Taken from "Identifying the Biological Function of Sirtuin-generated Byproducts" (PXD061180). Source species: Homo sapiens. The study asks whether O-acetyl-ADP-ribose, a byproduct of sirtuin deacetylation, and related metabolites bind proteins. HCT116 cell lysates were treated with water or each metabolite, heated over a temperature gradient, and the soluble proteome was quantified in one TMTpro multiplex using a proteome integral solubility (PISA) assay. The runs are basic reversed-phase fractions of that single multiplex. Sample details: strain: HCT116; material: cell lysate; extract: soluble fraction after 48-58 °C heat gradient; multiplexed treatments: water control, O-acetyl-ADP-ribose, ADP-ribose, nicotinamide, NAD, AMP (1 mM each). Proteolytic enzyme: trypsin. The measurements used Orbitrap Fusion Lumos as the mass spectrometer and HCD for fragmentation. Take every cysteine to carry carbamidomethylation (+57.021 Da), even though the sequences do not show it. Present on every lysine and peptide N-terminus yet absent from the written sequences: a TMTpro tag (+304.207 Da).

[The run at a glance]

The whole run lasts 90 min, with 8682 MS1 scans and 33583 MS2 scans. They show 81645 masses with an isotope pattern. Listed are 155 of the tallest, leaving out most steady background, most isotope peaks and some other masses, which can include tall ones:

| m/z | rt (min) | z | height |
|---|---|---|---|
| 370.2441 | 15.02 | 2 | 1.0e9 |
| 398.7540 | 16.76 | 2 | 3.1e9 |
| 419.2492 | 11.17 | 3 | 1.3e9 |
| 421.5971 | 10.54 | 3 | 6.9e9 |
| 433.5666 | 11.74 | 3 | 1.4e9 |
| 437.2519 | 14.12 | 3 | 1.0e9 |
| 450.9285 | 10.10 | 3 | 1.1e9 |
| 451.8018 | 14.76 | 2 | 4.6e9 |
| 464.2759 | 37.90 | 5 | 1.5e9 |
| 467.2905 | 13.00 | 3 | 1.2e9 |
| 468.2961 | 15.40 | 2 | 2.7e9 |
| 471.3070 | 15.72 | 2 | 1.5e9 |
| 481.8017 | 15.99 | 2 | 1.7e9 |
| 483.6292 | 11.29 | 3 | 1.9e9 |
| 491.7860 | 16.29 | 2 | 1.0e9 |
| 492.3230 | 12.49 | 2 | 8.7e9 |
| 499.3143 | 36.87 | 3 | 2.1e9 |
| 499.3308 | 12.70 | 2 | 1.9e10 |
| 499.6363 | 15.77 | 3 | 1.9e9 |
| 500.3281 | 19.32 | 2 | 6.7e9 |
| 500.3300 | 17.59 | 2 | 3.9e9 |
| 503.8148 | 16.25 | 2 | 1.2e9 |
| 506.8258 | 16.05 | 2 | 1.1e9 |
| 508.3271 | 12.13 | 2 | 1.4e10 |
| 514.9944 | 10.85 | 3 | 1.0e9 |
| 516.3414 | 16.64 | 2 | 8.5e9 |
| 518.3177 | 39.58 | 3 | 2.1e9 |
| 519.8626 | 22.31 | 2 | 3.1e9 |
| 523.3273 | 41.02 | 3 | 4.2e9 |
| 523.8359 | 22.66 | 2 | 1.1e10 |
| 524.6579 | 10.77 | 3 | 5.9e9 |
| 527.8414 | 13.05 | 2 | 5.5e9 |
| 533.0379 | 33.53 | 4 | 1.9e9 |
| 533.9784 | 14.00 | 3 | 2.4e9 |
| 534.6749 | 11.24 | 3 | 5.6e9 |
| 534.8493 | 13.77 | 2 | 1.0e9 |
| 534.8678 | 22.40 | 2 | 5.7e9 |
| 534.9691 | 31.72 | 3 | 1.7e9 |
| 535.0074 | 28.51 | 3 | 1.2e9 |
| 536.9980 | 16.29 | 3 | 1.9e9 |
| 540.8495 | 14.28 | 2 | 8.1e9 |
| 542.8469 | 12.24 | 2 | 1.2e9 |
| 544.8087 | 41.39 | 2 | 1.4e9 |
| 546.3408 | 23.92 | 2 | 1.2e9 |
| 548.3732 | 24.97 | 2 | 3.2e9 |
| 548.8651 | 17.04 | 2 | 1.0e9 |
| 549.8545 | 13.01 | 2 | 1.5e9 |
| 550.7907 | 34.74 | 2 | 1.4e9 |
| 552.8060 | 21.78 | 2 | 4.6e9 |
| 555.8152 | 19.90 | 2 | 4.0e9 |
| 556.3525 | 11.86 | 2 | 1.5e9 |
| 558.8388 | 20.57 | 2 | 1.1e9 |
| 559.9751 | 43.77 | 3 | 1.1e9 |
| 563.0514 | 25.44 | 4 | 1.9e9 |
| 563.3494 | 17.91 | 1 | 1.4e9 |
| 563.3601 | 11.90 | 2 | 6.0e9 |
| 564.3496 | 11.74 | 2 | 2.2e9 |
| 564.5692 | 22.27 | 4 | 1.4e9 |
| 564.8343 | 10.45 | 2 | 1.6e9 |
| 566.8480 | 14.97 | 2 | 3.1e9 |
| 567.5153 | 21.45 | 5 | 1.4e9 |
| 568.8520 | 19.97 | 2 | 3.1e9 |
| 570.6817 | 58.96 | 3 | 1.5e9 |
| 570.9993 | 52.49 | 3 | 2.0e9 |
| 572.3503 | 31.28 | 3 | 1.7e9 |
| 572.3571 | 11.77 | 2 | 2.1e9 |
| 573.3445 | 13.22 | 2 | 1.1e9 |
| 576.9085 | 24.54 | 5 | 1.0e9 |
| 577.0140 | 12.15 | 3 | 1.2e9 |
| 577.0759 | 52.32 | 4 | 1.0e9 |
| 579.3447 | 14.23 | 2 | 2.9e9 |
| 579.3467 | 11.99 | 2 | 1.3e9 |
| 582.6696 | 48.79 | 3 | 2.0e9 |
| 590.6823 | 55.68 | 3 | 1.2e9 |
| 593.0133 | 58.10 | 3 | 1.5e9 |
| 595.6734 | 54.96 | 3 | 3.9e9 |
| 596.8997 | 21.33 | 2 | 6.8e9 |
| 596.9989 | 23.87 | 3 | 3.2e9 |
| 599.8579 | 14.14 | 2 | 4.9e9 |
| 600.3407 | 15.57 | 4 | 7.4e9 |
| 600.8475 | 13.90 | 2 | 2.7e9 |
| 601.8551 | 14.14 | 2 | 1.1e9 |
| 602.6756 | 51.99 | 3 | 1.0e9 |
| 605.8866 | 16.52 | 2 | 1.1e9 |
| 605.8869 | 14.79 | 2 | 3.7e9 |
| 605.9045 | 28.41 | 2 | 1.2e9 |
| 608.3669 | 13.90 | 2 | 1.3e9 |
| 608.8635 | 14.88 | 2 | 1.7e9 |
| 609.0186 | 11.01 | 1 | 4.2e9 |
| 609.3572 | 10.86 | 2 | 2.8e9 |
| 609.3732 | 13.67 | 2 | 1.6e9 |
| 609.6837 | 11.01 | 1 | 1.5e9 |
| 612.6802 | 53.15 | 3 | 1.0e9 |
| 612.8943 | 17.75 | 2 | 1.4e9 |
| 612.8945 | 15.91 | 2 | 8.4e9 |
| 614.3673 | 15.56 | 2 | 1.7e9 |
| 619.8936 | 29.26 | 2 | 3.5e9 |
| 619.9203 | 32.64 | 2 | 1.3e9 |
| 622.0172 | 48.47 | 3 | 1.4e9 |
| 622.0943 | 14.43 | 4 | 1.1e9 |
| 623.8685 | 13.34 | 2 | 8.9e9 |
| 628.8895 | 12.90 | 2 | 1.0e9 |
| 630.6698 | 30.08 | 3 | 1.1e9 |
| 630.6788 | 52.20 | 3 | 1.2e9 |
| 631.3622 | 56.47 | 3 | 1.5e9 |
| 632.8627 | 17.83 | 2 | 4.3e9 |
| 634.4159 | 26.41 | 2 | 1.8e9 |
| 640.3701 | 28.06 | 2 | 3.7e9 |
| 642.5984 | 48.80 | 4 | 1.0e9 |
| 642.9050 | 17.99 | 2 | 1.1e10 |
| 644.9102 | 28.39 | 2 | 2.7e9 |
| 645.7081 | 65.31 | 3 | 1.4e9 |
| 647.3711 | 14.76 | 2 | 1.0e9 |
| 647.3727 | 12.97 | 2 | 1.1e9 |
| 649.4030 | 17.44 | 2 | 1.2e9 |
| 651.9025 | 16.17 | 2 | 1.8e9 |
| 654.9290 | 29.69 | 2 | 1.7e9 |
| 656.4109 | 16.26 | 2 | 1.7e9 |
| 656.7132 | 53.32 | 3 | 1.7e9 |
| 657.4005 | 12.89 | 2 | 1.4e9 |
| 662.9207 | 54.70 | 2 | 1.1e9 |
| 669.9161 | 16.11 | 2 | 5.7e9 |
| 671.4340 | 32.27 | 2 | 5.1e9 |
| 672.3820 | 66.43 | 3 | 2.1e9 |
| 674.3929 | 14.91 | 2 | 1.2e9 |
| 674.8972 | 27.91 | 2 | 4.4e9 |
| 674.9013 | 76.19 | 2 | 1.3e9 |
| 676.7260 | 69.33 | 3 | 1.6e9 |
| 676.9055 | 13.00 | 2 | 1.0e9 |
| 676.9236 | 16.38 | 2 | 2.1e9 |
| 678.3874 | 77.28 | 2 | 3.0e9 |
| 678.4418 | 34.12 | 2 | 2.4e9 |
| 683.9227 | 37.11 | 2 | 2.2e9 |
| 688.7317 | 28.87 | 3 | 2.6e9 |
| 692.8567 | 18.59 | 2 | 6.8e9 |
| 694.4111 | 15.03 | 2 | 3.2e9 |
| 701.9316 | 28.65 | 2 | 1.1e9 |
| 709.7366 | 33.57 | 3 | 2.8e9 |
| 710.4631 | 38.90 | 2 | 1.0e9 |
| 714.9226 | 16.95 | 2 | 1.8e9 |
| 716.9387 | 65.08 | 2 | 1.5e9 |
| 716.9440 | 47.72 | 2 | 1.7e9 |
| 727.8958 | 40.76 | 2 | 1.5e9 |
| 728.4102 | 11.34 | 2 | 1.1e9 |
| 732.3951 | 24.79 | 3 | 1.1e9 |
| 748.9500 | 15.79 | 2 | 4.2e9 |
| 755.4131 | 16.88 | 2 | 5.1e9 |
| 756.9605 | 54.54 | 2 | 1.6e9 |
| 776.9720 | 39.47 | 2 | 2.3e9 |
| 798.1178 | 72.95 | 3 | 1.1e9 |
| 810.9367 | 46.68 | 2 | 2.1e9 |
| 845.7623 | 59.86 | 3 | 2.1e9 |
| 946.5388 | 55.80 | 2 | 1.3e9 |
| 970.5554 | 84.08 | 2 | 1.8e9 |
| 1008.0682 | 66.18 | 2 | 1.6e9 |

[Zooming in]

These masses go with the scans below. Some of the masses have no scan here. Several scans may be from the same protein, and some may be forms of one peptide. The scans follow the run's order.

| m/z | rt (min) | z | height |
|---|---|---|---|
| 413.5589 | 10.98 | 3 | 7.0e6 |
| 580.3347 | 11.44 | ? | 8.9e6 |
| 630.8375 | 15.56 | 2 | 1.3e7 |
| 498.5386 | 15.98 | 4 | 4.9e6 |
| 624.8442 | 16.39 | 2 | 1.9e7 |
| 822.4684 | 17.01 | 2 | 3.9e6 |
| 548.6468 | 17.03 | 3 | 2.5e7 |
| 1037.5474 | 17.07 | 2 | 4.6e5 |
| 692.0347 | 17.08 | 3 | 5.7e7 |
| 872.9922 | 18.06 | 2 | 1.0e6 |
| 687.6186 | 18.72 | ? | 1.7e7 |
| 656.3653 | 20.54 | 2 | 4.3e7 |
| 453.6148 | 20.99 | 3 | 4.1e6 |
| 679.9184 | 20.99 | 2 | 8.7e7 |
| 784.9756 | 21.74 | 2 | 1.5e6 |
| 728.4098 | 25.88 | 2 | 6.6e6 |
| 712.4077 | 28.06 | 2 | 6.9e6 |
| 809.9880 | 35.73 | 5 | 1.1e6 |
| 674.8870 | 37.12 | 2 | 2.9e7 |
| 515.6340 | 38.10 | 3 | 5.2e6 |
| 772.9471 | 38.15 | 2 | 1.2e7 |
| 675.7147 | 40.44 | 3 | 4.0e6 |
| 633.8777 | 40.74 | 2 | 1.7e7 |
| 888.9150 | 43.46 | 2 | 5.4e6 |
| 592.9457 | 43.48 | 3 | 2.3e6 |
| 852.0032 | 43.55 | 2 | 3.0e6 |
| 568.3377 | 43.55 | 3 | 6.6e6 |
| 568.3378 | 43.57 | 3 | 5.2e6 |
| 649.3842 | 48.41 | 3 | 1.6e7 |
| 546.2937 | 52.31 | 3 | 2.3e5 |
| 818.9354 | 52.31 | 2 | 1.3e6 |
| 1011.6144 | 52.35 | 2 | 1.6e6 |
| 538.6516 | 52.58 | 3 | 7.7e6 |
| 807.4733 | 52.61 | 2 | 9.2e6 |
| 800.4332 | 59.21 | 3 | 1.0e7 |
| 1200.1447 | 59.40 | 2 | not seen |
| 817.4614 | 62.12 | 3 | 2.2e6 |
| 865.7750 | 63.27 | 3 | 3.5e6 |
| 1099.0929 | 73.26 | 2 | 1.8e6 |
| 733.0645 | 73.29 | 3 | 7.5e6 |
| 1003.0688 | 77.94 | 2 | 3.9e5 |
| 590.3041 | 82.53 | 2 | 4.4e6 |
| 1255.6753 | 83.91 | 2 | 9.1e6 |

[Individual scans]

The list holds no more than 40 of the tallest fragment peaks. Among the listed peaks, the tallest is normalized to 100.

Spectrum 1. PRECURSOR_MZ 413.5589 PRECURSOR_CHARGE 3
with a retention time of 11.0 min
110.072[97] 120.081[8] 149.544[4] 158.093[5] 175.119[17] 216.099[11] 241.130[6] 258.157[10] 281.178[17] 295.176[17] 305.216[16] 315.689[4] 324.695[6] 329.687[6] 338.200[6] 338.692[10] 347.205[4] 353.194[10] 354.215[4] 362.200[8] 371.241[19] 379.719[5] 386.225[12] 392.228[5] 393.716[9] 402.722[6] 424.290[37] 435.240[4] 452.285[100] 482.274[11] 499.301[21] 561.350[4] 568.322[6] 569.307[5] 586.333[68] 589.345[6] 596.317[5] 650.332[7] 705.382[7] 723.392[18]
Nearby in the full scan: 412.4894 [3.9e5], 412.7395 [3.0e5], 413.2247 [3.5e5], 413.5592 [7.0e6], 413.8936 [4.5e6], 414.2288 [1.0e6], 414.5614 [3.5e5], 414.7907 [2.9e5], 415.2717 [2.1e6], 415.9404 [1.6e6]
Best candidate: FHSQLM(ox)R
Match confidence: confident
Peak identities: 110.07 immonium H, 120.08 immonium F, 158.09 y(1)-17, 175.12 y(1), 216.10 int(SQ), 258.16 y(2)-64, 295.18 b(2)^2+, 305.22 whole tag, 329.69 b(3)-18^2+, 338.69 b(3)^2+, 371.24 y(3)-64, 392.23 precursor-64^3+, 393.72 b(4)-18^2+, 402.72 b(4)^2+, 424.29 a(1), 435.24 y(3), 452.29 b(1), 499.30 y(4)-64, 561.35 a(2), 586.33 y(5)-64, 589.35 b(2), 650.33 y(5), 723.39 y(6)-64

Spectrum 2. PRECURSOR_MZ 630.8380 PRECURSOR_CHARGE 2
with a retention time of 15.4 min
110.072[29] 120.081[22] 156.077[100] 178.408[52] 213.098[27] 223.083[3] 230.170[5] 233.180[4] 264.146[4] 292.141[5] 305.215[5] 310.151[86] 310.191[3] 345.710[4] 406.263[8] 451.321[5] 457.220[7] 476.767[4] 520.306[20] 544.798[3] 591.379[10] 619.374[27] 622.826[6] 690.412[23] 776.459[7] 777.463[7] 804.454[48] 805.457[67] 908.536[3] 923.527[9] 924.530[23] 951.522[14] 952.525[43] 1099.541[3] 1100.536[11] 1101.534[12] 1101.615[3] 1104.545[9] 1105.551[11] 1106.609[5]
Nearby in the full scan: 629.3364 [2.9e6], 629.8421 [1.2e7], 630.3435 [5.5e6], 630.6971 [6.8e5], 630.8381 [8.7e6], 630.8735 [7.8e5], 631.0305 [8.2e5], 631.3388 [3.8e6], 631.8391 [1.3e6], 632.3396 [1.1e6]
Best candidate: TNVANFPGH
Match confidence: confident
Peak identities: 110.07 immonium H, 120.08 immonium F, 156.08 y(1), 213.10 y(2), 292.14 y(3)-18, 305.22 whole tag, 310.15 y(3), 406.26 b(1), 457.22 y(4), 520.31 b(2), 591.38 a(3), 619.37 b(3), 690.41 b(4), 776.46 a(5), 804.45 b(5), 923.53 a(6), 951.52 b(6)

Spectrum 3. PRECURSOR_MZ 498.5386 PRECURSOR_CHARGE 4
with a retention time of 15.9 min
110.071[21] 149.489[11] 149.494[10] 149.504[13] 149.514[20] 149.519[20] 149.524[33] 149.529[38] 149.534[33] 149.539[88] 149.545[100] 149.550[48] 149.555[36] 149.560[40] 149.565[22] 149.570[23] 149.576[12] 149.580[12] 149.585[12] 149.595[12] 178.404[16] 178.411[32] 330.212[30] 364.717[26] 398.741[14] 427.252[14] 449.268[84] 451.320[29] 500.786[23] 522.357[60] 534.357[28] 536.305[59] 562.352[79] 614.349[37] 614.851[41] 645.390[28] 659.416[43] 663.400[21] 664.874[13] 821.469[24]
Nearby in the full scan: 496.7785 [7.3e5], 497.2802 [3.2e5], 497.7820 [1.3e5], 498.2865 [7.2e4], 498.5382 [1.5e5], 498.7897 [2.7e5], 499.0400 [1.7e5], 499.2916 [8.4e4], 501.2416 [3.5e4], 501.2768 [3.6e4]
Best candidate: SGLTTGVAFGHHAK
Match confidence: confident
Peak identities: 110.07 immonium H, 330.21 y(3)^2+, 398.74 y(4)^2+, 427.25 y(5)^2+, 449.27 b(2), 451.32 y(1), 500.79 y(6)^2+, 522.36 y(2), 534.36 a(3), 536.31 y(7)^2+, 562.35 b(3), 614.35 y(9)^2+, 614.85 y(9)^2+ M+1, 645.39 b(4)-18, 659.42 y(3), 663.40 b(4), 664.87 y(10)^2+, 821.47 b(6)

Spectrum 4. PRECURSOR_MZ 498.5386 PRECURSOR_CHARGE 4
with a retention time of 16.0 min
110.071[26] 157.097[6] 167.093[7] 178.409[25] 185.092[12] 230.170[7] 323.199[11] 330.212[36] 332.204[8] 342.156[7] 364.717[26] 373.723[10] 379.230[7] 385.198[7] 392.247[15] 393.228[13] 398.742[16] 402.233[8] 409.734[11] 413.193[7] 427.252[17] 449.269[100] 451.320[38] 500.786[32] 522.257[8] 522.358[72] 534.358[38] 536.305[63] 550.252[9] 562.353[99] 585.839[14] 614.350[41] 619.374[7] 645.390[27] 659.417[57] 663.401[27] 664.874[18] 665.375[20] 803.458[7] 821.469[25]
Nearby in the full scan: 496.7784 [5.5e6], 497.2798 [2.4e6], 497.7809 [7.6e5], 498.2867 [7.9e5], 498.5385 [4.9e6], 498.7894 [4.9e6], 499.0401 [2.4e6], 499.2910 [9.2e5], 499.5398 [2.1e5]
Same precursor as scan 3 and at about the same time. Recurring here: scan 3's y(3), y(3)^2+, y(4)^2+, y(5)^2+, y(6)^2+, y(7)^2+, y(9)^2+ and y(10)^2+.
Best candidate: SGLTTGVAFGHHAK
Match confidence: confident
Peak identities: 110.07 immonium H, 157.10 int(GV), 330.21 y(3)^2+, 342.16 int(FGH), 392.25 b(1), 398.74 y(4)^2+, 413.19 int(AFGH), 427.25 y(5)^2+, 449.27 b(2), 451.32 y(1), 500.79 y(6)^2+, 522.36 y(2), 534.36 a(3), 536.31 y(7)^2+, 562.35 b(3), 585.84 y(8)^2+, 614.35 y(9)^2+, 645.39 b(4)-18, 659.42 y(3), 663.40 b(4), 664.87 y(10)^2+, 665.38 y(10)^2+ M+1, 803.46 b(6)-18, 821.47 b(6)

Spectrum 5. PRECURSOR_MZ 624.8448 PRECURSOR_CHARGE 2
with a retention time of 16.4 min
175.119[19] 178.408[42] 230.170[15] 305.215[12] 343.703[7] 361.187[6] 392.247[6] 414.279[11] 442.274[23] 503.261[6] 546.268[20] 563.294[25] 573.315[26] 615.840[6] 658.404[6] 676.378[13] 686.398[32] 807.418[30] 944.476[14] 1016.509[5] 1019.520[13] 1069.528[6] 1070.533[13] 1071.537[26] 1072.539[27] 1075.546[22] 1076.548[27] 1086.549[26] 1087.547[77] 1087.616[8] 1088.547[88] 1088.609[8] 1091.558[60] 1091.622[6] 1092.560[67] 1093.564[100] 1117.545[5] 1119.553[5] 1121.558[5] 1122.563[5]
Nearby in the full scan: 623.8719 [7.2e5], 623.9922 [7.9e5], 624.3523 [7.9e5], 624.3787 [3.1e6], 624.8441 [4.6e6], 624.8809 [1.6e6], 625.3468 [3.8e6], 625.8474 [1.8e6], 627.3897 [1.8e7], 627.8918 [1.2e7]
Best candidate: HMLPSGFR
Match confidence: confident
Peak identities: 175.12 y(1), 305.22 whole tag, 414.28 a(1), 442.27 b(1), 546.27 y(5)-17, 563.29 y(5), 573.32 b(2), 615.84 precursor-18^2+, 658.40 a(3), 676.38 y(6), 686.40 b(3), 807.42 y(7)

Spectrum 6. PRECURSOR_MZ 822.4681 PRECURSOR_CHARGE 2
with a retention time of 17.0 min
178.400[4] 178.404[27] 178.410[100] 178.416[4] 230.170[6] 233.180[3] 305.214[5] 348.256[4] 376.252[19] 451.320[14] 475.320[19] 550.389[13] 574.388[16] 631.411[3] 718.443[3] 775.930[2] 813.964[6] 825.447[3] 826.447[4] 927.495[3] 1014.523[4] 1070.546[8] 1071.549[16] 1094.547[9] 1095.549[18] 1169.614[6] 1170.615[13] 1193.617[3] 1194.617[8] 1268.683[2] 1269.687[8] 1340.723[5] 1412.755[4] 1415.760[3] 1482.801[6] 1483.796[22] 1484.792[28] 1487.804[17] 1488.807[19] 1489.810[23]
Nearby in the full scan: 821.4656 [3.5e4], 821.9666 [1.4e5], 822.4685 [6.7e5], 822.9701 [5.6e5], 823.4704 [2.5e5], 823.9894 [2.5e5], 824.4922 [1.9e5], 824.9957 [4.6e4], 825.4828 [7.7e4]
Best candidate: AVVGSTCDVK
Match confidence: confident
Peak identities: 305.21 whole tag, 348.26 a(1), 376.25 b(1), 451.32 y(1), 475.32 b(2), 550.39 y(2), 574.39 b(3), 631.41 b(4), 718.44 b(5), 825.45 y(4), 1070.55 y(7), 1094.55 b(8), 1169.61 y(8), 1193.62 b(9), 1268.68 y(9)

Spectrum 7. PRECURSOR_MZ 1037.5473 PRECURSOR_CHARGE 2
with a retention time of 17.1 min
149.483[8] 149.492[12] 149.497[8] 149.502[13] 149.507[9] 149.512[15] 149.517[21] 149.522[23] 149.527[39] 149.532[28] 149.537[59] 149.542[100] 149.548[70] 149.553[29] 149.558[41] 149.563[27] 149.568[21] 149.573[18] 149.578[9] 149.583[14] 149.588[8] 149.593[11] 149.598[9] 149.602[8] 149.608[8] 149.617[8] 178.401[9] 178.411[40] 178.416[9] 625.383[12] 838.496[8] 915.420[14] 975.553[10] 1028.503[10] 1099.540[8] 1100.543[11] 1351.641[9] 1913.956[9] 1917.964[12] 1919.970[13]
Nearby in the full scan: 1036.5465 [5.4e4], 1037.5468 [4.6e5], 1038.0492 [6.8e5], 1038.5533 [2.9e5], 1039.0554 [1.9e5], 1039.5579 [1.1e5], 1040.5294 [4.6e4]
Best candidate: SYCAEIAHNVSSK
Match confidence: probable
Peak identities: 625.38 y(3), 838.50 y(5), 915.42 b(5), 975.55 y(6), 1028.50 b(6), 1099.54 b(7)

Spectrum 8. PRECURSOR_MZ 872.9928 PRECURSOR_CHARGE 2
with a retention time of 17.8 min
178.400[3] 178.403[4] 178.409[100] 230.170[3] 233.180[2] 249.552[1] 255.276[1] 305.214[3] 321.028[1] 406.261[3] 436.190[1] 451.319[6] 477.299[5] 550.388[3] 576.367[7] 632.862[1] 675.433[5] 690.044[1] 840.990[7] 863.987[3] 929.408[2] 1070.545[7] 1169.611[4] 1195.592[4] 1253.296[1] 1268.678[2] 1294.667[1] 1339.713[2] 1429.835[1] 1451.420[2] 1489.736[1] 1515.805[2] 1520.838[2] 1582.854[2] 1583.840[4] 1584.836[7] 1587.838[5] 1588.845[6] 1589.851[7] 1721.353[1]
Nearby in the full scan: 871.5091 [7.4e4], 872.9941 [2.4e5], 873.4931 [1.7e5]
Against scan 6, the neutral mass is about 101.05 Da heavier. The peaks in common include scan 6's y(1), y(2), y(7), y(8) and y(9). Moved by the same mass: that scan's b(1) to 477.30 (b(2) here), b(2) to 576.37 (b(3) here), b(3) to 675.43 (b(4) here), b(8) to 1195.59 (b(9) here), b(9) to 1294.67 (b(10) here).
Best candidate: TAVVGSTCDVK
Match confidence: confident
Peak identities: 305.21 whole tag, 406.26 b(1), 451.32 y(1), 477.30 b(2), 550.39 y(2), 576.37 b(3), 675.43 b(4), 863.99 precursor-18^2+, 1070.55 y(7), 1169.61 y(8), 1195.59 b(9), 1268.68 y(9), 1294.67 b(10), 1339.71 y(10)

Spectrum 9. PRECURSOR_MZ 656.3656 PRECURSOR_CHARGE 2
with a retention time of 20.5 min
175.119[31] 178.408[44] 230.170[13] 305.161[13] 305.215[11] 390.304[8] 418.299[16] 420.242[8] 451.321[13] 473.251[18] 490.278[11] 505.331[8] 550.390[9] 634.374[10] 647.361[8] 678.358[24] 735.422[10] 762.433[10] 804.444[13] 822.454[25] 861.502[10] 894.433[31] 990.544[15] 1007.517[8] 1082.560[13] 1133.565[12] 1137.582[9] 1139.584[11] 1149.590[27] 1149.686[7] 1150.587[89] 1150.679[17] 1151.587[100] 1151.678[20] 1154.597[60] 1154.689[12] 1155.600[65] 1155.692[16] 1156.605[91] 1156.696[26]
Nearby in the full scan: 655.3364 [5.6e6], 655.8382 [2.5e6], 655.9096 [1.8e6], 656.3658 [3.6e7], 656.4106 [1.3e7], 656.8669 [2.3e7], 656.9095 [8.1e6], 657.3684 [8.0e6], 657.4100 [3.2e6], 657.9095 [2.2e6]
Best candidate: LSETSPAFR
Match confidence: confident
Peak identities: 175.12 y(1), 305.16 y(2)-17, 305.22 whole tag, 390.30 a(1), 418.30 b(1), 473.25 y(4)-17, 490.28 y(4), 505.33 b(2), 634.37 b(3), 647.36 precursor-18^2+, 678.36 y(6), 735.42 b(4), 804.44 b(5)-18, 822.45 b(5), 894.43 y(8), 990.54 b(7)

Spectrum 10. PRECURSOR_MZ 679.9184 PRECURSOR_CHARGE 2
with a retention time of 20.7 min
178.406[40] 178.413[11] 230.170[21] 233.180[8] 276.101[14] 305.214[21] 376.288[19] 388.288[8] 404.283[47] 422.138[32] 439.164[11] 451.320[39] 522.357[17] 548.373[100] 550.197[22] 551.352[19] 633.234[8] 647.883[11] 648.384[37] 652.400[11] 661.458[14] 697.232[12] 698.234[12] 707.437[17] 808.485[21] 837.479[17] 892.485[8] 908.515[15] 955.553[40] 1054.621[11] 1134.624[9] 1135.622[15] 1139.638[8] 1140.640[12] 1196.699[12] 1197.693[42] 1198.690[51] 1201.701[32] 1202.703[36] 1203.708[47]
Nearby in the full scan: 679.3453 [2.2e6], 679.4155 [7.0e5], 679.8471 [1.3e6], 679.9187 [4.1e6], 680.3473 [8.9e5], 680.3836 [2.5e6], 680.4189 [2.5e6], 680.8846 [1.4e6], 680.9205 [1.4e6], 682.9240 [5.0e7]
Best candidate: VFTGQAK
Match confidence: confident
Peak identities: 305.21 whole tag, 376.29 a(1), 404.28 b(1), 451.32 y(1), 522.36 y(2), 551.35 b(2), 652.40 b(3), 707.44 y(4), 808.49 y(5), 837.48 b(5), 908.52 b(6), 955.55 y(6)

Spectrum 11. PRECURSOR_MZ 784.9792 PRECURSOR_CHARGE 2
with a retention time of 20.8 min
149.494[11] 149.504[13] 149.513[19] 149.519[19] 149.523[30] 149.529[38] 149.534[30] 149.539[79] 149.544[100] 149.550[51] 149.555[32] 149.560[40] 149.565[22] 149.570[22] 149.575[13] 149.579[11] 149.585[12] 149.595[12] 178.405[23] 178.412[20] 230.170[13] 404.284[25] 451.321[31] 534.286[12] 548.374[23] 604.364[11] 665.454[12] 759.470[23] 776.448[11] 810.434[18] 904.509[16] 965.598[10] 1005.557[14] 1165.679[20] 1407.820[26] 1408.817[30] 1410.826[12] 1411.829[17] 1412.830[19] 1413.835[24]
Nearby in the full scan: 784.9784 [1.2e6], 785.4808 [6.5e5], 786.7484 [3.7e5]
Best candidate: VAETAQTIK
Match confidence: confident
Peak identities: 404.28 b(1), 451.32 y(1), 604.36 b(3), 665.45 y(3), 776.45 b(5), 904.51 b(6), 965.60 y(6), 1005.56 b(7), 1165.68 y(8)

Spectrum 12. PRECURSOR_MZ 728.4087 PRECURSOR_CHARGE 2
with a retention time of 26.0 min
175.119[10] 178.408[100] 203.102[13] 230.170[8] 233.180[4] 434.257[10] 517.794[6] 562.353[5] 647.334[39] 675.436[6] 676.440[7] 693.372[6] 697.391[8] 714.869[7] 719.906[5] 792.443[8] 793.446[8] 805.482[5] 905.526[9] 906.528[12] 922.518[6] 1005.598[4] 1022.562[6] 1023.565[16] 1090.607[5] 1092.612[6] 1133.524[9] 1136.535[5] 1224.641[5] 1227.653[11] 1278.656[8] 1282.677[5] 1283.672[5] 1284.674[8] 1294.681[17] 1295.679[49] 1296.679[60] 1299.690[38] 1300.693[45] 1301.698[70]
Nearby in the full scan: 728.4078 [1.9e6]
Best candidate: ETASVLVNYR
Match confidence: probable
Peak identities: 175.12 y(1), 434.26 b(1), 693.37 b(4), 792.44 b(5), 905.53 b(6), 1022.56 y(9)

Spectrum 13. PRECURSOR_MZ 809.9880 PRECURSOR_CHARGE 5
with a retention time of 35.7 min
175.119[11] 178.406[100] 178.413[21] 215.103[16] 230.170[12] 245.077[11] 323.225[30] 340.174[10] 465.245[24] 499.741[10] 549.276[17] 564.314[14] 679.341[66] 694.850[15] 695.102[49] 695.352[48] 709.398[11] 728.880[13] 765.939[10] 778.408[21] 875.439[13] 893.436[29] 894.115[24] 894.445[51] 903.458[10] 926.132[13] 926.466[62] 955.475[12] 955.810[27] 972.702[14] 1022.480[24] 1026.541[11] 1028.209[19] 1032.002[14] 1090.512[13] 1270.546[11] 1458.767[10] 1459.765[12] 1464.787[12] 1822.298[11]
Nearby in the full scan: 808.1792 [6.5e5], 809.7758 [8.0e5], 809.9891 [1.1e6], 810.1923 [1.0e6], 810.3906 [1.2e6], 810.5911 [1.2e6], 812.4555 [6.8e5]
Best candidate: no peptide assigned

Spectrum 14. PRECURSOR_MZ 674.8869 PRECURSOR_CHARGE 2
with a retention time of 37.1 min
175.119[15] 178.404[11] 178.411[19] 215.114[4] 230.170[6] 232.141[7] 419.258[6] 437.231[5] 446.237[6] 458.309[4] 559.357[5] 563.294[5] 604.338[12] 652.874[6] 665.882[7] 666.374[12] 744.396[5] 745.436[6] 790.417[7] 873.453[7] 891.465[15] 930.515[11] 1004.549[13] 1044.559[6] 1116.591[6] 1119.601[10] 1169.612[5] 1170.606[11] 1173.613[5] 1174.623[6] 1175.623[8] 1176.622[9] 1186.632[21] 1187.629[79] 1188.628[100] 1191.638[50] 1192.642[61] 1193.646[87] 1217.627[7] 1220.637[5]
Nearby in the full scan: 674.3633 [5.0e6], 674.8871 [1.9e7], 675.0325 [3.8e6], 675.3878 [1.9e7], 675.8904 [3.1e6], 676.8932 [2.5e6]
Best candidate: NGQWTLIGR
Match confidence: confident
Peak identities: 175.12 y(1), 215.11 y(2)-17, 232.14 y(2), 419.26 b(1), 458.31 y(4), 559.36 y(5), 604.34 b(3), 665.88 precursor-18^2+, 666.37 precursor-17^2+, 745.44 y(6), 790.42 b(4), 873.45 b(5)-18, 891.47 b(5), 930.52 y(8), 1004.55 b(6)

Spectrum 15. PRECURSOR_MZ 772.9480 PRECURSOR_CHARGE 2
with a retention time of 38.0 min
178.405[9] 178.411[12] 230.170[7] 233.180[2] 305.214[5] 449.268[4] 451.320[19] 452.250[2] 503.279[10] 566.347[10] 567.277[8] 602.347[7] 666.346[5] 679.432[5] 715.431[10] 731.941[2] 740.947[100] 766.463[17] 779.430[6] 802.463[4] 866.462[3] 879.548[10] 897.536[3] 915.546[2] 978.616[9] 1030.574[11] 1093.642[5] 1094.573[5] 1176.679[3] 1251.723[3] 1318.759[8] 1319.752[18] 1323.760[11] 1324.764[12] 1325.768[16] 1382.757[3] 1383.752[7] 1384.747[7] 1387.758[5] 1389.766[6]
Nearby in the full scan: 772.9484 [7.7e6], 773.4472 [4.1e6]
Best candidate: M(ox)DVISIDK
Match confidence: confident
Peak identities: 305.21 whole tag, 451.32 y(1), 452.25 b(1), 503.28 b(2)-64, 566.35 y(2), 567.28 b(2), 602.35 b(3)-64, 666.35 b(3), 679.43 y(3), 715.43 b(4)-64, 740.95 precursor-64^2+, 766.46 y(4), 779.43 b(4), 802.46 b(5)-64, 866.46 b(5), 879.55 y(5), 915.55 b(6)-64, 978.62 y(6), 1030.57 b(7)-64, 1093.64 y(7), 1094.57 b(7)

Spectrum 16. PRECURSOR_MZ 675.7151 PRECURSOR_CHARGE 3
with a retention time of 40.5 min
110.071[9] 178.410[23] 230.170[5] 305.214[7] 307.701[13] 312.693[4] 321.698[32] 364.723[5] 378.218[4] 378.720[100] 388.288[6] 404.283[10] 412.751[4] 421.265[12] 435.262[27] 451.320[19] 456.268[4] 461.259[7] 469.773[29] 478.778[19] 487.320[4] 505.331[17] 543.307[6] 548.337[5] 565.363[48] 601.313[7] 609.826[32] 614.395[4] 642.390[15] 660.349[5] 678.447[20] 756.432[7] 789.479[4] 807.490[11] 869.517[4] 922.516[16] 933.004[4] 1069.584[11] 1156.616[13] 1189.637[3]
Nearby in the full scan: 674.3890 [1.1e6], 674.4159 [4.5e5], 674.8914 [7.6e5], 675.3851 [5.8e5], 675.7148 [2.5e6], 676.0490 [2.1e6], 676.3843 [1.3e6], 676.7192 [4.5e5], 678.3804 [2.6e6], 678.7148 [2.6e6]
Best candidate: VTHNLSFDEINK
Match confidence: confident
Peak identities: 110.07 immonium H, 305.21 whole tag, 312.69 b(3)-18^2+, 321.70 b(3)^2+, 378.72 b(4)^2+, 404.28 b(1), 435.26 b(5)^2+, 451.32 y(1), 469.77 b(6)-18^2+, 478.78 b(6)^2+, 487.32 b(2)-18, 505.33 b(2), 543.31 b(7)-18^2+, 548.34 y(2)-17, 565.36 y(2), 601.31 b(8)-17^2+, 609.83 b(8)^2+, 614.40 a(3), 642.39 b(3), 678.45 y(3), 756.43 b(4), 789.48 y(4)-18, 807.49 y(4), 869.52 b(5), 922.52 y(5), 1069.58 y(6), 1156.62 y(7)

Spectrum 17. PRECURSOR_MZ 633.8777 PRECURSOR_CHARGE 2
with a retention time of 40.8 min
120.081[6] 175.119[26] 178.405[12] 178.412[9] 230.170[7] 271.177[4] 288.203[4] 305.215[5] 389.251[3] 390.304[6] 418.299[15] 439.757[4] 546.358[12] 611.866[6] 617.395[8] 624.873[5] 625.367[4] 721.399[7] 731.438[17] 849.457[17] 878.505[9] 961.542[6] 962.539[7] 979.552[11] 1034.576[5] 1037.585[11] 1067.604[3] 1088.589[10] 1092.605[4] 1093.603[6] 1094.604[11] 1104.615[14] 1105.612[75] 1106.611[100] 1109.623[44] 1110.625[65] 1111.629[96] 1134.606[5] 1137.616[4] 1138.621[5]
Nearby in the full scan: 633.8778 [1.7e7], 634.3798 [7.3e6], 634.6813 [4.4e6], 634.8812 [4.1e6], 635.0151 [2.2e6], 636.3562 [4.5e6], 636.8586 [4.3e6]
Best candidate: LQANFTIR
Match confidence: confident
Peak identities: 120.08 immonium F, 175.12 y(1), 271.18 y(2)-17, 288.20 y(2), 305.22 whole tag, 389.25 y(3), 390.30 a(1), 418.30 b(1), 546.36 b(2), 617.40 b(3), 624.87 precursor-18^2+, 625.37 precursor-17^2+, 721.40 y(6), 731.44 b(4), 849.46 y(7), 878.51 b(5), 961.54 b(6)-18, 962.54 b(6)-18 M+1, 979.55 b(6)

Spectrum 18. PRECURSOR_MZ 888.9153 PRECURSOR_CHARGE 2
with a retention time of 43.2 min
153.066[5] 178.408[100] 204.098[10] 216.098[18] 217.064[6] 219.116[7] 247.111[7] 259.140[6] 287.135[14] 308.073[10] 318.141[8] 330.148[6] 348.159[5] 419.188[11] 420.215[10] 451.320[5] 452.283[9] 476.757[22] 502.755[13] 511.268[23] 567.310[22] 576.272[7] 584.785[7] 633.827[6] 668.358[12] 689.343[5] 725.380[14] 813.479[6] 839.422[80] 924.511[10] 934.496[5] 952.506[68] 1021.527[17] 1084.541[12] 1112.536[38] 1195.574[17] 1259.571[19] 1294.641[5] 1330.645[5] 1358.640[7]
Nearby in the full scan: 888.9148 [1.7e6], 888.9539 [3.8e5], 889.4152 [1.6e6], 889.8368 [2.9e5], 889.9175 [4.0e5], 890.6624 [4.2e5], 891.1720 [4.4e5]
Best candidate: FDTGNLCM(ox)VTGGAN
Match confidence: confident
Peak identities: 204.10 y(2), 216.10 int(TGG), 219.12 int(M(ox)V-28), 247.11 int(M(ox)V), 287.14 int(TGGA), 308.07 int(CM(ox)), 318.14 y(4), 330.15 int(M(ox)VT-18), 348.16 int(M(ox)VT), 419.19 y(5), 452.28 b(1), 567.31 b(2), 668.36 b(3), 725.38 b(4), 839.42 b(5), 924.51 a(6), 934.50 b(6)-18, 952.51 b(6), 1084.54 a(7), 1112.54 b(7), 1195.57 b(8)-64, 1259.57 b(8), 1294.64 b(9)-64, 1330.65 a(9), 1358.64 b(9)

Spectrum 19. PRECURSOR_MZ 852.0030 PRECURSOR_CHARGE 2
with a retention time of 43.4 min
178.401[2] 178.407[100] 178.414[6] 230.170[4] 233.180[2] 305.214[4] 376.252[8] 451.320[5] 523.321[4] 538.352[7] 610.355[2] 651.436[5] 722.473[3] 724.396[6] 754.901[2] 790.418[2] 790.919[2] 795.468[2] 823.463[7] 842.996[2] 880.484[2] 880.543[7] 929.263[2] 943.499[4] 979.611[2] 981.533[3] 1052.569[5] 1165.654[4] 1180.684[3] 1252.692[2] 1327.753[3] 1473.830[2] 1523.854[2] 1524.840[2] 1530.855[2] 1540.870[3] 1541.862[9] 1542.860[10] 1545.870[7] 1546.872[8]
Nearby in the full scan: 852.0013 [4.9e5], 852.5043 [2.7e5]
Best candidate: AFSNVGTAISK
Match confidence: confident
Peak identities: 305.21 whole tag, 376.25 b(1), 451.32 y(1), 523.32 b(2), 538.35 y(2), 610.36 b(3), 651.44 y(3), 722.47 y(4), 724.40 b(4), 795.47 a(5), 823.46 b(5), 843.00 precursor-18^2+, 880.48 b(6), 880.54 y(6), 979.61 y(7), 981.53 b(7), 1052.57 b(8), 1165.65 b(9), 1180.68 y(9), 1252.69 b(10), 1327.75 y(10)

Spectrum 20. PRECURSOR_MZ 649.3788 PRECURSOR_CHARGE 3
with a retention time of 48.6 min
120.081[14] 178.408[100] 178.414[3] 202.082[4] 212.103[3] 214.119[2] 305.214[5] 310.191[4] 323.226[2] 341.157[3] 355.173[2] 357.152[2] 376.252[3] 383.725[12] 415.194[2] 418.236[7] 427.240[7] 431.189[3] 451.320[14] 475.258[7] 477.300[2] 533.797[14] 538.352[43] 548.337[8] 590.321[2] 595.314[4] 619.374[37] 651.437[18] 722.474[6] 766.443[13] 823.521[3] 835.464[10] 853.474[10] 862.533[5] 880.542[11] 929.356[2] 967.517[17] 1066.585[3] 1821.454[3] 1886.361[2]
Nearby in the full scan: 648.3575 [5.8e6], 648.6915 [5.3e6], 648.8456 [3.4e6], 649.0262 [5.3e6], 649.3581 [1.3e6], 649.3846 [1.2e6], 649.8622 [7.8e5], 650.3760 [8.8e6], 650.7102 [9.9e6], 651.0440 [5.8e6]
Relative to scan 19, this peptide measures about 243.12 Da heavier. Recurring here: that scan's b(1), y(1), y(2), y(3), y(4) and y(6). Moved by the same mass: that scan's b(2) to 766.44 (b(5) here), b(3) to 853.47 (b(6) here), b(4) to 967.52 (b(7) here), b(5) to 1066.59 (b(8) here).
Best candidate: ATAAFSNVGTAISK
Match confidence: confident
Peak identities: 120.08 immonium F, 202.08 int(SN), 214.12 int(NV), 305.21 whole tag, 376.25 b(1), 451.32 y(1), 477.30 b(2), 538.35 y(2), 548.34 b(3), 619.37 b(4), 651.44 y(3), 722.47 y(4), 766.44 b(5), 823.52 y(5), 835.46 b(6)-18, 853.47 b(6), 862.53 y(6)-18, 880.54 y(6), 967.52 b(7), 1066.59 b(8)

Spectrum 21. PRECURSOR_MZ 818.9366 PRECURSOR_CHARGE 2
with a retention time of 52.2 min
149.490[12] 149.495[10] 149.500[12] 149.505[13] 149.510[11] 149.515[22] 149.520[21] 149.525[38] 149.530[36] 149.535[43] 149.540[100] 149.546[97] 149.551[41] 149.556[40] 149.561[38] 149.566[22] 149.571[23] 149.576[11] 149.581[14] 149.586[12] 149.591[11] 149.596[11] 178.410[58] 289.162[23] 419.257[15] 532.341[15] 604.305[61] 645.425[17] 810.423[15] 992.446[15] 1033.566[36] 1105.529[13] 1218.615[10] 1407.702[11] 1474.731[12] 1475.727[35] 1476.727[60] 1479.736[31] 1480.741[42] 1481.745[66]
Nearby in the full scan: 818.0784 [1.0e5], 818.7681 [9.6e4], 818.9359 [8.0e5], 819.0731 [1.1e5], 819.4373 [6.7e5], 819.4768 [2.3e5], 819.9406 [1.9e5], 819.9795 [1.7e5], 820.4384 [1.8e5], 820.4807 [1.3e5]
Best candidate: NLLCLDVSENR
Match confidence: confident
Peak identities: 289.16 y(2), 419.26 b(1), 532.34 b(2), 604.31 y(5), 645.43 b(3), 810.42 precursor-17^2+, 992.45 y(8), 1033.57 b(6), 1105.53 y(9), 1218.62 y(10)

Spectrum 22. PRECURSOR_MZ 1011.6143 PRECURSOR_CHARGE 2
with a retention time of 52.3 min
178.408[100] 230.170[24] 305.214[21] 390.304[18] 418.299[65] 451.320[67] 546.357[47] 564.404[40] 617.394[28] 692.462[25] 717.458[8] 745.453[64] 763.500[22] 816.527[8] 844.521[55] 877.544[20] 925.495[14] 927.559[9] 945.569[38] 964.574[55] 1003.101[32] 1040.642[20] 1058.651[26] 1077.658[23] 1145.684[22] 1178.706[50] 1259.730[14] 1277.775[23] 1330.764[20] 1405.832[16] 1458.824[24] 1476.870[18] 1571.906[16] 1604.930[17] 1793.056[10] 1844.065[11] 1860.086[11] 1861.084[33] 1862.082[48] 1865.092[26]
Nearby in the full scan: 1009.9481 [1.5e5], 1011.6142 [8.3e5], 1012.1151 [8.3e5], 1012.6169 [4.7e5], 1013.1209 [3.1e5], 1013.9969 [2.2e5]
Best candidate: LQAQVTLSNAQLK
Match confidence: confident
Peak identities: 305.21 whole tag, 390.30 a(1), 418.30 b(1), 451.32 y(1), 546.36 b(2), 564.40 y(2), 617.39 b(3), 692.46 y(3), 717.46 a(4), 745.45 b(4), 763.50 y(4), 816.53 a(5), 844.52 b(5), 877.54 y(5), 927.56 b(6)-18, 945.57 b(6), 964.57 y(6), 1003.10 precursor-17^2+, 1040.64 b(7)-18, 1058.65 b(7), 1077.66 y(7), 1145.68 b(8), 1178.71 y(8), 1259.73 b(9), 1277.78 y(9), 1330.76 b(10), 1405.83 y(10), 1458.82 b(11), 1476.87 y(11), 1571.91 b(12), 1604.93 y(12)

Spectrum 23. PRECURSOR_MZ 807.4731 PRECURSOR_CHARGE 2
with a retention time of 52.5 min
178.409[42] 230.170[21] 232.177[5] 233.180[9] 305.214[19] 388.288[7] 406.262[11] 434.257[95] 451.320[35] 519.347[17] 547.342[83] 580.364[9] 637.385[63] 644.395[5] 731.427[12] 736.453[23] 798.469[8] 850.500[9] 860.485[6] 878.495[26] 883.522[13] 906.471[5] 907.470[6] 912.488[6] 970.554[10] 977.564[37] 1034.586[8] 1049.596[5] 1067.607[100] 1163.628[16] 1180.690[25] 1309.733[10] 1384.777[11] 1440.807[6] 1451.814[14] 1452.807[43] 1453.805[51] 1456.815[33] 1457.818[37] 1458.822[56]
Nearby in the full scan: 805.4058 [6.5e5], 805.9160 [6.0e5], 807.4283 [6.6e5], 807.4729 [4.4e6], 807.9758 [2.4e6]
Best candidate: ELPSFVGEK
Match confidence: confident
Peak identities: 305.21 whole tag, 406.26 a(1), 434.26 b(1), 451.32 y(1), 519.35 a(2), 547.34 b(2), 580.36 y(2), 637.39 y(3), 644.40 b(3), 731.43 b(4), 736.45 y(4), 798.47 precursor-18^2+, 850.50 a(5), 860.49 b(5)-18, 878.50 b(5), 883.52 y(5), 970.55 y(6), 977.56 b(6), 1034.59 b(7), 1049.60 y(7)-18, 1067.61 y(7), 1163.63 b(8), 1180.69 y(8)

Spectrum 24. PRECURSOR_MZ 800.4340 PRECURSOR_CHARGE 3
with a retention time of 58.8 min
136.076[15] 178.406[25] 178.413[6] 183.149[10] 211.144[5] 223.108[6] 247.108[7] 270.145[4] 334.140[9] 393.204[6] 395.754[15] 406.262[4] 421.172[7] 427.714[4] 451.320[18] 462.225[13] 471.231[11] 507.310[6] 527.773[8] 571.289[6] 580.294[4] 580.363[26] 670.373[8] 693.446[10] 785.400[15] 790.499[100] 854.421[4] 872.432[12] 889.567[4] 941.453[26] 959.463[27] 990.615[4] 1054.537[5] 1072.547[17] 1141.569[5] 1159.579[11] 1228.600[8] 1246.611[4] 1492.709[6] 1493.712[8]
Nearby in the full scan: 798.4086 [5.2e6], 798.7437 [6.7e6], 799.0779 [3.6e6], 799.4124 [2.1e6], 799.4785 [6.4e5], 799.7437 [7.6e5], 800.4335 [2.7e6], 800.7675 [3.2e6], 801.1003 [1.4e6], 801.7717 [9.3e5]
Best candidate: TTYDSSLSSYTVPLEK
Match confidence: confident
Peak identities: 136.08 immonium Y, 183.15 int(PL-28), 211.14 int(PL), 395.75 y(4)^2+, 406.26 b(1), 451.32 y(1), 507.31 b(2), 580.36 y(2), 670.37 b(3), 693.45 y(3), 785.40 b(4), 790.50 y(4), 854.42 b(5)-18, 872.43 b(5), 889.57 y(5), 941.45 b(6)-18, 959.46 b(6), 990.62 y(6), 1054.54 b(7)-18, 1072.55 b(7), 1141.57 b(8)-18, 1159.58 b(8), 1228.60 b(9)-18, 1246.61 b(9), 1492.71 b(11)-18, 1493.71 b(11)-18 M+1

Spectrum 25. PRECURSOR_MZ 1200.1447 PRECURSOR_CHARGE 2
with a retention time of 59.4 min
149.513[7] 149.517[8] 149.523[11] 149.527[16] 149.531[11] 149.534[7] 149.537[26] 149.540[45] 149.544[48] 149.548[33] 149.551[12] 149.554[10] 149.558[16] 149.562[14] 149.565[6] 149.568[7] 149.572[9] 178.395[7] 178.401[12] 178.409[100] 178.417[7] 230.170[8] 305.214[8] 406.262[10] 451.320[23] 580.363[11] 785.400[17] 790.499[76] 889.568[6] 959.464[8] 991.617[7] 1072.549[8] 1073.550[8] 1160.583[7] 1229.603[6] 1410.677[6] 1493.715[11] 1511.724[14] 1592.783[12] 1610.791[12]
Same neutral mass as scan 24, in a different charge state. Shared peaks include that scan's b(1), b(4), b(6), b(7), y(1), y(2), y(4) and y(5).
Best candidate: TTYDSSLSSYTVPLEK
Match confidence: confident
Peak identities: 305.21 whole tag, 406.26 b(1), 451.32 y(1), 580.36 y(2), 785.40 b(4), 790.50 y(4), 889.57 y(5), 959.46 b(6), 1072.55 b(7), 1073.55 b(7) M+1

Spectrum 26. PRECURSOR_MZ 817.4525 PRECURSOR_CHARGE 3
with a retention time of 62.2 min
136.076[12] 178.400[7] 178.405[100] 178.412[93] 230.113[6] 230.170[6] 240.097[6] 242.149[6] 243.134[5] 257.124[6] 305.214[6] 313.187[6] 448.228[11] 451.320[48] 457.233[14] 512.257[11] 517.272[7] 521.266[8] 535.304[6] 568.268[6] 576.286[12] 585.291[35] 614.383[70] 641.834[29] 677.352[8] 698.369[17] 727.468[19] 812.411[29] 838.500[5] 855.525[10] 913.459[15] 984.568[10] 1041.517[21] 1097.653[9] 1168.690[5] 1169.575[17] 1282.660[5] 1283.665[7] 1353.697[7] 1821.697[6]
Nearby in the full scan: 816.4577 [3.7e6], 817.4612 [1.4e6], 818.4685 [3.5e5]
Best candidate: ETYNTQQLALEQLYK
Match confidence: confident
Peak identities: 136.08 immonium Y, 230.11 int(TQ), 242.15 int(QL), 243.13 int(LE), 257.12 int(QQ), 305.21 whole tag, 313.19 int(QLA), 451.32 y(1), 535.30 b(2), 614.38 y(2), 698.37 b(3), 727.47 y(3), 812.41 b(4), 838.50 y(4)-17, 855.53 y(4), 913.46 b(5), 984.57 y(5), 1041.52 b(6), 1097.65 y(6), 1168.69 y(7), 1169.58 b(7), 1282.66 b(8), 1283.67 b(8) M+1, 1353.70 b(9)

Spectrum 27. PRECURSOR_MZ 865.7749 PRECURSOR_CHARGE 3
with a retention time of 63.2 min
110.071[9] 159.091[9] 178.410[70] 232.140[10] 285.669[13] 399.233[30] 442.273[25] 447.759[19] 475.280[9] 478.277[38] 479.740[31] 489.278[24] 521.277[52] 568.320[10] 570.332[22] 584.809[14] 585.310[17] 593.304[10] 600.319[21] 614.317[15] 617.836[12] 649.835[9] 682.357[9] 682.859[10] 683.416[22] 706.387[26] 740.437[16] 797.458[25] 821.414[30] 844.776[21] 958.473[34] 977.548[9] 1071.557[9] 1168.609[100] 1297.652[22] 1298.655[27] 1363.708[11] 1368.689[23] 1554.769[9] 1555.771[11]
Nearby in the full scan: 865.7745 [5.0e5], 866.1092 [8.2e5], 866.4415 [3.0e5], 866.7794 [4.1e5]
Best candidate: HQLGGPM(ox)WAEPIHDLDFVGR
Match confidence: confident
Peak identities: 110.07 immonium H, 159.09 immonium W, 232.14 y(2), 285.67 b(2)^2+, 399.23 b(5)^2+, 442.27 b(1), 447.76 b(6)^2+, 478.28 y(4), 479.74 y(8)^2+, 521.28 b(7)^2+, 570.33 b(2), 584.81 y(10)^2+, 585.31 y(10)^2+ M+1, 593.30 y(5), 614.32 b(8)^2+, 649.84 b(9)^2+, 683.42 b(3), 706.39 y(6), 740.44 b(4), 797.46 b(5), 821.41 y(7), 958.47 y(8), 977.55 b(7)-64, 1071.56 y(9), 1168.61 y(10), 1297.65 y(11), 1298.66 b(9), 1363.71 b(10)-64, 1368.69 y(12), 1554.77 y(13), 1555.77 y(13) M+1

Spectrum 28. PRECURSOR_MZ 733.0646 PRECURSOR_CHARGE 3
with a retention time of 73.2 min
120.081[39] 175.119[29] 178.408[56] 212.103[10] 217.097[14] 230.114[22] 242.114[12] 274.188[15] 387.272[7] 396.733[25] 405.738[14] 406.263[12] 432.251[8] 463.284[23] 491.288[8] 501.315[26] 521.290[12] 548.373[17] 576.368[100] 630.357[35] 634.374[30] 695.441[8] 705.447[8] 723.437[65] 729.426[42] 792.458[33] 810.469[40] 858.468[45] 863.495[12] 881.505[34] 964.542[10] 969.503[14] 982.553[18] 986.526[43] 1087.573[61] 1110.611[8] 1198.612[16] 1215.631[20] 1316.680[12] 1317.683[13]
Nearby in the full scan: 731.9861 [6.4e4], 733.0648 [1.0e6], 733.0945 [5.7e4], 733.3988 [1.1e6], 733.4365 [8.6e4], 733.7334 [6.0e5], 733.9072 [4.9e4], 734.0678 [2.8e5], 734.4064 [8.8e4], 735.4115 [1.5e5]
Best candidate: TGLFSATQTQEVENLVR
Match confidence: confident
Peak identities: 120.08 immonium F, 175.12 y(1), 212.10 int(TQ-18), 230.11 int(TQ), 274.19 y(2), 387.27 y(3), 406.26 b(1), 463.28 b(2), 501.32 y(4), 548.37 a(3), 576.37 b(3), 630.36 y(5), 695.44 a(4), 723.44 b(4), 729.43 y(6), 792.46 b(5)-18, 810.47 b(5), 858.47 y(7), 863.50 b(6)-18, 881.51 b(6), 964.54 b(7)-18, 969.50 y(8)-17, 982.55 b(7), 986.53 y(8), 1087.57 y(9), 1110.61 b(8), 1198.61 y(10)-17, 1215.63 y(10), 1316.68 y(11), 1317.68 y(11) M+1

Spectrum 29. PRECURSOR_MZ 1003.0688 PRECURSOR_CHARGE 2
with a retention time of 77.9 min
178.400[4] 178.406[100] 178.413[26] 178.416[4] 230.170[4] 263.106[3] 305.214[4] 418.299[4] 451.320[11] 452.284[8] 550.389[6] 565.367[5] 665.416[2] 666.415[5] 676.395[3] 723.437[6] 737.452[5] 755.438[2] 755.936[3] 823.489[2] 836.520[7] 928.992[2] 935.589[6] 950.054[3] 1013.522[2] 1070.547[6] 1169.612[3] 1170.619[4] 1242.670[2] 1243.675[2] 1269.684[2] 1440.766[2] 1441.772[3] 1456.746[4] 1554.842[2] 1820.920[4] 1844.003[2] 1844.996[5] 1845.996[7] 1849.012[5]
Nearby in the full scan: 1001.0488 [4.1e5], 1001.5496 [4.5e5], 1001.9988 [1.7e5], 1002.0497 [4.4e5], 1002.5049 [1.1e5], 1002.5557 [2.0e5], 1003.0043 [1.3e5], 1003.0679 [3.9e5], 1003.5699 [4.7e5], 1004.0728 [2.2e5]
Relative to scan 8, this peptide measures about 260.15 Da heavier. Recurring here: that scan's y(1), y(2), y(7) and y(8). Moved by the same mass: that scan's b(1) to 666.42 (b(3) here), b(2) to 737.45 (b(4) here), b(3) to 836.52 (b(5) here), b(4) to 935.59 (b(6) here).
Best candidate: FLTAVVGSTCDVK
Match confidence: confident
Peak identities: 305.21 whole tag, 451.32 y(1), 452.28 b(1), 550.39 y(2), 565.37 b(2), 665.42 y(3), 666.42 b(3), 737.45 b(4), 836.52 b(5), 935.59 b(6), 1013.52 y(6), 1070.55 y(7), 1169.61 y(8), 1170.62 y(8) M+1, 1440.77 y(11), 1441.77 y(11) M+1

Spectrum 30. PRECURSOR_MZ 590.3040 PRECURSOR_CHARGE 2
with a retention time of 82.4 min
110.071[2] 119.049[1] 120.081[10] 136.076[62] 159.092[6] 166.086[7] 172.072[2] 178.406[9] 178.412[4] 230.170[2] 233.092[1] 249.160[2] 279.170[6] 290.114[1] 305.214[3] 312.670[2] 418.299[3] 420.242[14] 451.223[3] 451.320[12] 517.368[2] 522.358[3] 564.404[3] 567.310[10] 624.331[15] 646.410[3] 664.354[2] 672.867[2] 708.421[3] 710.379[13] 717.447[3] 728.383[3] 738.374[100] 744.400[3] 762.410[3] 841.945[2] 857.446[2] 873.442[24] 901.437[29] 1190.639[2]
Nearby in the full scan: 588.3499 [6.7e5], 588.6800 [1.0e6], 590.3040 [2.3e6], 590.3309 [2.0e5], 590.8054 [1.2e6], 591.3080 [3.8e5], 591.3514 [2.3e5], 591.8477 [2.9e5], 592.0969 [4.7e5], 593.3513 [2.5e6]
Best candidate: DFGNYLF
Match confidence: confident
Peak identities: 120.08 immonium F, 136.08 immonium Y, 166.09 y(1), 172.07 int(GN), 279.17 y(2), 305.21 whole tag, 420.24 b(1), 567.31 b(2), 624.33 b(3), 710.38 a(4), 738.37 b(4), 873.44 a(5), 901.44 b(5)

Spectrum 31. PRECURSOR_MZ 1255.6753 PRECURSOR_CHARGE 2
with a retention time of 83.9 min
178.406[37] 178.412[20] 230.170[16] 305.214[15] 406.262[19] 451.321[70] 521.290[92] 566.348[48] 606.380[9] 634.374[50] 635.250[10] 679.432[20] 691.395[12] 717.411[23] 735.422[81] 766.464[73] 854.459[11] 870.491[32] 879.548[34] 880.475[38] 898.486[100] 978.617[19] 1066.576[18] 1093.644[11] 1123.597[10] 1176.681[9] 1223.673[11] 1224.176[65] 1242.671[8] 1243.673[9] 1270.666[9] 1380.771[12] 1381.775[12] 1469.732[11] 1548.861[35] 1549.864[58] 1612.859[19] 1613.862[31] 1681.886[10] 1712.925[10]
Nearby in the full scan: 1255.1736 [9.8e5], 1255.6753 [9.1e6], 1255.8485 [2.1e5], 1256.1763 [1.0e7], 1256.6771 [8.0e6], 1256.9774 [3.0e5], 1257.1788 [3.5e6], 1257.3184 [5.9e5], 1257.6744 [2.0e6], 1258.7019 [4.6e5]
Compared with scan 15, the neutral mass is about 965.45 Da heavier. Recurring here: scan 15's y(1), y(2), y(3), y(4), y(5), y(6) and y(7).
Best candidate: TDITYPAGFM(ox)DVISIDK
Match confidence: confident
Peak identities: 305.21 whole tag, 406.26 b(1), 451.32 y(1), 521.29 b(2), 566.35 y(2), 606.38 a(3), 634.37 b(3), 635.25 int(PAGFM(ox)D), 679.43 y(3), 717.41 b(4)-18, 735.42 b(4), 766.46 y(4), 870.49 a(5), 879.55 y(5), 880.48 b(5)-18, 898.49 b(5), 978.62 y(6), 1066.58 b(7), 1093.64 y(7), 1123.60 b(8), 1176.68 y(8)-64, 1223.67 precursor-64^2+, 1242.67 a(9), 1243.67 a(9) M+1, 1270.67 b(9), 1380.77 y(10)-64, 1381.78 y(10)-64 M+1, 1548.86 y(12)-64, 1549.86 y(12)-64 M+1, 1612.86 y(12), 1613.86 y(12) M+1

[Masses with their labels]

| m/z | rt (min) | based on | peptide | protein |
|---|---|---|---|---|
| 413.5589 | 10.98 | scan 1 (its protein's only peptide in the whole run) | FHSQLM(ox)R | SRP9 (rests on one peptide) |
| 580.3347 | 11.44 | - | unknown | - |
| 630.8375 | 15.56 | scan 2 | TNVANFPGH | PRPF19 |
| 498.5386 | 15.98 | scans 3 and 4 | SGLTTGVAFGHHAK | PRPF19 |
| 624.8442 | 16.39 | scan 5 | HMLPSGFR | RPL32 |
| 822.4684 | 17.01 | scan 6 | AVVGSTCDVK | ATXN2L |
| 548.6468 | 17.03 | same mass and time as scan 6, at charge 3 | AVVGSTCDVK | ATXN2L |
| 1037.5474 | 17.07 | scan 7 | SYCAEIAHNVSSK | RPL32 |
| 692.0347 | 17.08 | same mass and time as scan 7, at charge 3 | SYCAEIAHNVSSK | RPL32 |
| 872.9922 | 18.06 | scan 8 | TAVVGSTCDVK | ATXN2L |
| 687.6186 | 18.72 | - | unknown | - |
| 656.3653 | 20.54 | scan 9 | LSETSPAFR | TRMT1 |
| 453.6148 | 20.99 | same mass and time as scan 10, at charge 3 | VFTGQAK | TRMT1 |
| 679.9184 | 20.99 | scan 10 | VFTGQAK | TRMT1 |
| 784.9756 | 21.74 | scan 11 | VAETAQTIK | SYAP1 |
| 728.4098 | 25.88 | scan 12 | ETASVLVNYR | ITSN2 |
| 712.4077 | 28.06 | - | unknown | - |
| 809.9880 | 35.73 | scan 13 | unknown | - |
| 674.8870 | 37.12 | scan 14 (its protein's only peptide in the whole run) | NGQWTLIGR | PAM (rests on one peptide) |
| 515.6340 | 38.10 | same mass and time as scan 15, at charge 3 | M(ox)DVISIDK | RPS4X |
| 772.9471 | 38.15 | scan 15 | M(ox)DVISIDK | RPS4X |
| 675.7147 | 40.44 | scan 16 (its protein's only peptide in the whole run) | VTHNLSFDEINK | ADH5 (rests on one peptide) |
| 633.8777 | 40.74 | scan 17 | LQANFTIR | TRMT1 |
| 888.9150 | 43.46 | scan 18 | FDTGNLCM(ox)VTGGAN | RPS4X |
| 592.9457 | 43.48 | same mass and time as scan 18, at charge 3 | FDTGNLCM(ox)VTGGAN | RPS4X |
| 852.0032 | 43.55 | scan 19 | AFSNVGTAISK | TPD52L1 |
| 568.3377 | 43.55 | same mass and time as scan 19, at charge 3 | AFSNVGTAISK | TPD52L1 |
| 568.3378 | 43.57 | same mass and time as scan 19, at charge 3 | AFSNVGTAISK | TPD52L1 |
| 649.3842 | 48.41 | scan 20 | ATAAFSNVGTAISK | TPD52L1 |
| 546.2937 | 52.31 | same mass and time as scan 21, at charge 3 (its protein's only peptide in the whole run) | NLLCLDVSENR | LRRC1 (rests on one peptide) |
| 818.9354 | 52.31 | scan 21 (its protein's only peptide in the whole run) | NLLCLDVSENR | LRRC1 (rests on one peptide) |
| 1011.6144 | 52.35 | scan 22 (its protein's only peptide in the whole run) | LQAQVTLSNAQLK | TNIP1 (rests on one peptide) |
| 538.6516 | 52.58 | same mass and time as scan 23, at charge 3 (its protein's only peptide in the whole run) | ELPSFVGEK | S100A2 (rests on one peptide) |
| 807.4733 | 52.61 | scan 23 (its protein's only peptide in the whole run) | ELPSFVGEK | S100A2 (rests on one peptide) |
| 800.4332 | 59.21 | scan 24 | TTYDSSLSSYTVPLEK | ATXN2L |
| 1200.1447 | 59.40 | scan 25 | TTYDSSLSSYTVPLEK | ATXN2L |
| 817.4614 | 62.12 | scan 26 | ETYNTQQLALEQLYK | ITSN2 |
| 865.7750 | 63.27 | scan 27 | HQLGGPM(ox)WAEPIHDLDFVGR | TRMT1 |
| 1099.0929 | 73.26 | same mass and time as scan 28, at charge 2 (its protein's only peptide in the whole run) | TGLFSATQTQEVENLVR | DDX55 (rests on one peptide) |
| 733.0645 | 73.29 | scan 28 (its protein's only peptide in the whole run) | TGLFSATQTQEVENLVR | DDX55 (rests on one peptide) |
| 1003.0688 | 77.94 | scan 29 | FLTAVVGSTCDVK | ATXN2L |
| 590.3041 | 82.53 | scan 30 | DFGNYLF | SYAP1 |
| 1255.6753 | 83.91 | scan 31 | TDITYPAGFM(ox)DVISIDK | RPS4X |

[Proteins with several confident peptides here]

- Scans 2, 3 and 4: 2 peptides of Pre-mRNA-processing factor 19 (PRPF19, Q9UMS4). These scans cover residues 383-391 and 475-488 of its 504 residues.
- Scans 5 and 7: 2 peptides of Large ribosomal subunit protein eL32 (RPL32, P62910). These scans cover residues 68-75 and 94-106 of its 135 residues.
- Scans 6, 8, 24, 25 and 29: 4 peptides of Ataxin-2-like protein (ATXN2L, Q8WWM7). These scans cover residues 126-138 and 268-283 of its 1075 residues.
- Scans 9, 10, 17 and 27: 4 peptides of tRNA (guanine(26)-N(2))-dimethyltransferase (TRMT1, Q9NXH9). These scans cover residues 328-334, 391-410, 513-521 and 529-536 of its 659 residues.
- Scans 11 and 30: 2 peptides of Synapse-associated protein 1 (SYAP1, Q96A49). These scans cover residues 56-62 and 76-84 of its 352 residues.
- Scans 12 and 26: 2 peptides of Intersectin-2 (ITSN2, Q9NZM3). These scans cover residues 652-666 and 754-763 of its 1697 residues.
- Scans 15, 18 and 31: 3 peptides of Small ribosomal subunit protein eS4, X isoform (RPS4X, P62701). These scans cover residues 78-94 and 175-188 of its 263 residues.
- Scans 19 and 20: 2 peptides of Tumor protein D53 (TPD52L1, Q16890). These scans cover residues 110-123 of its 204 residues.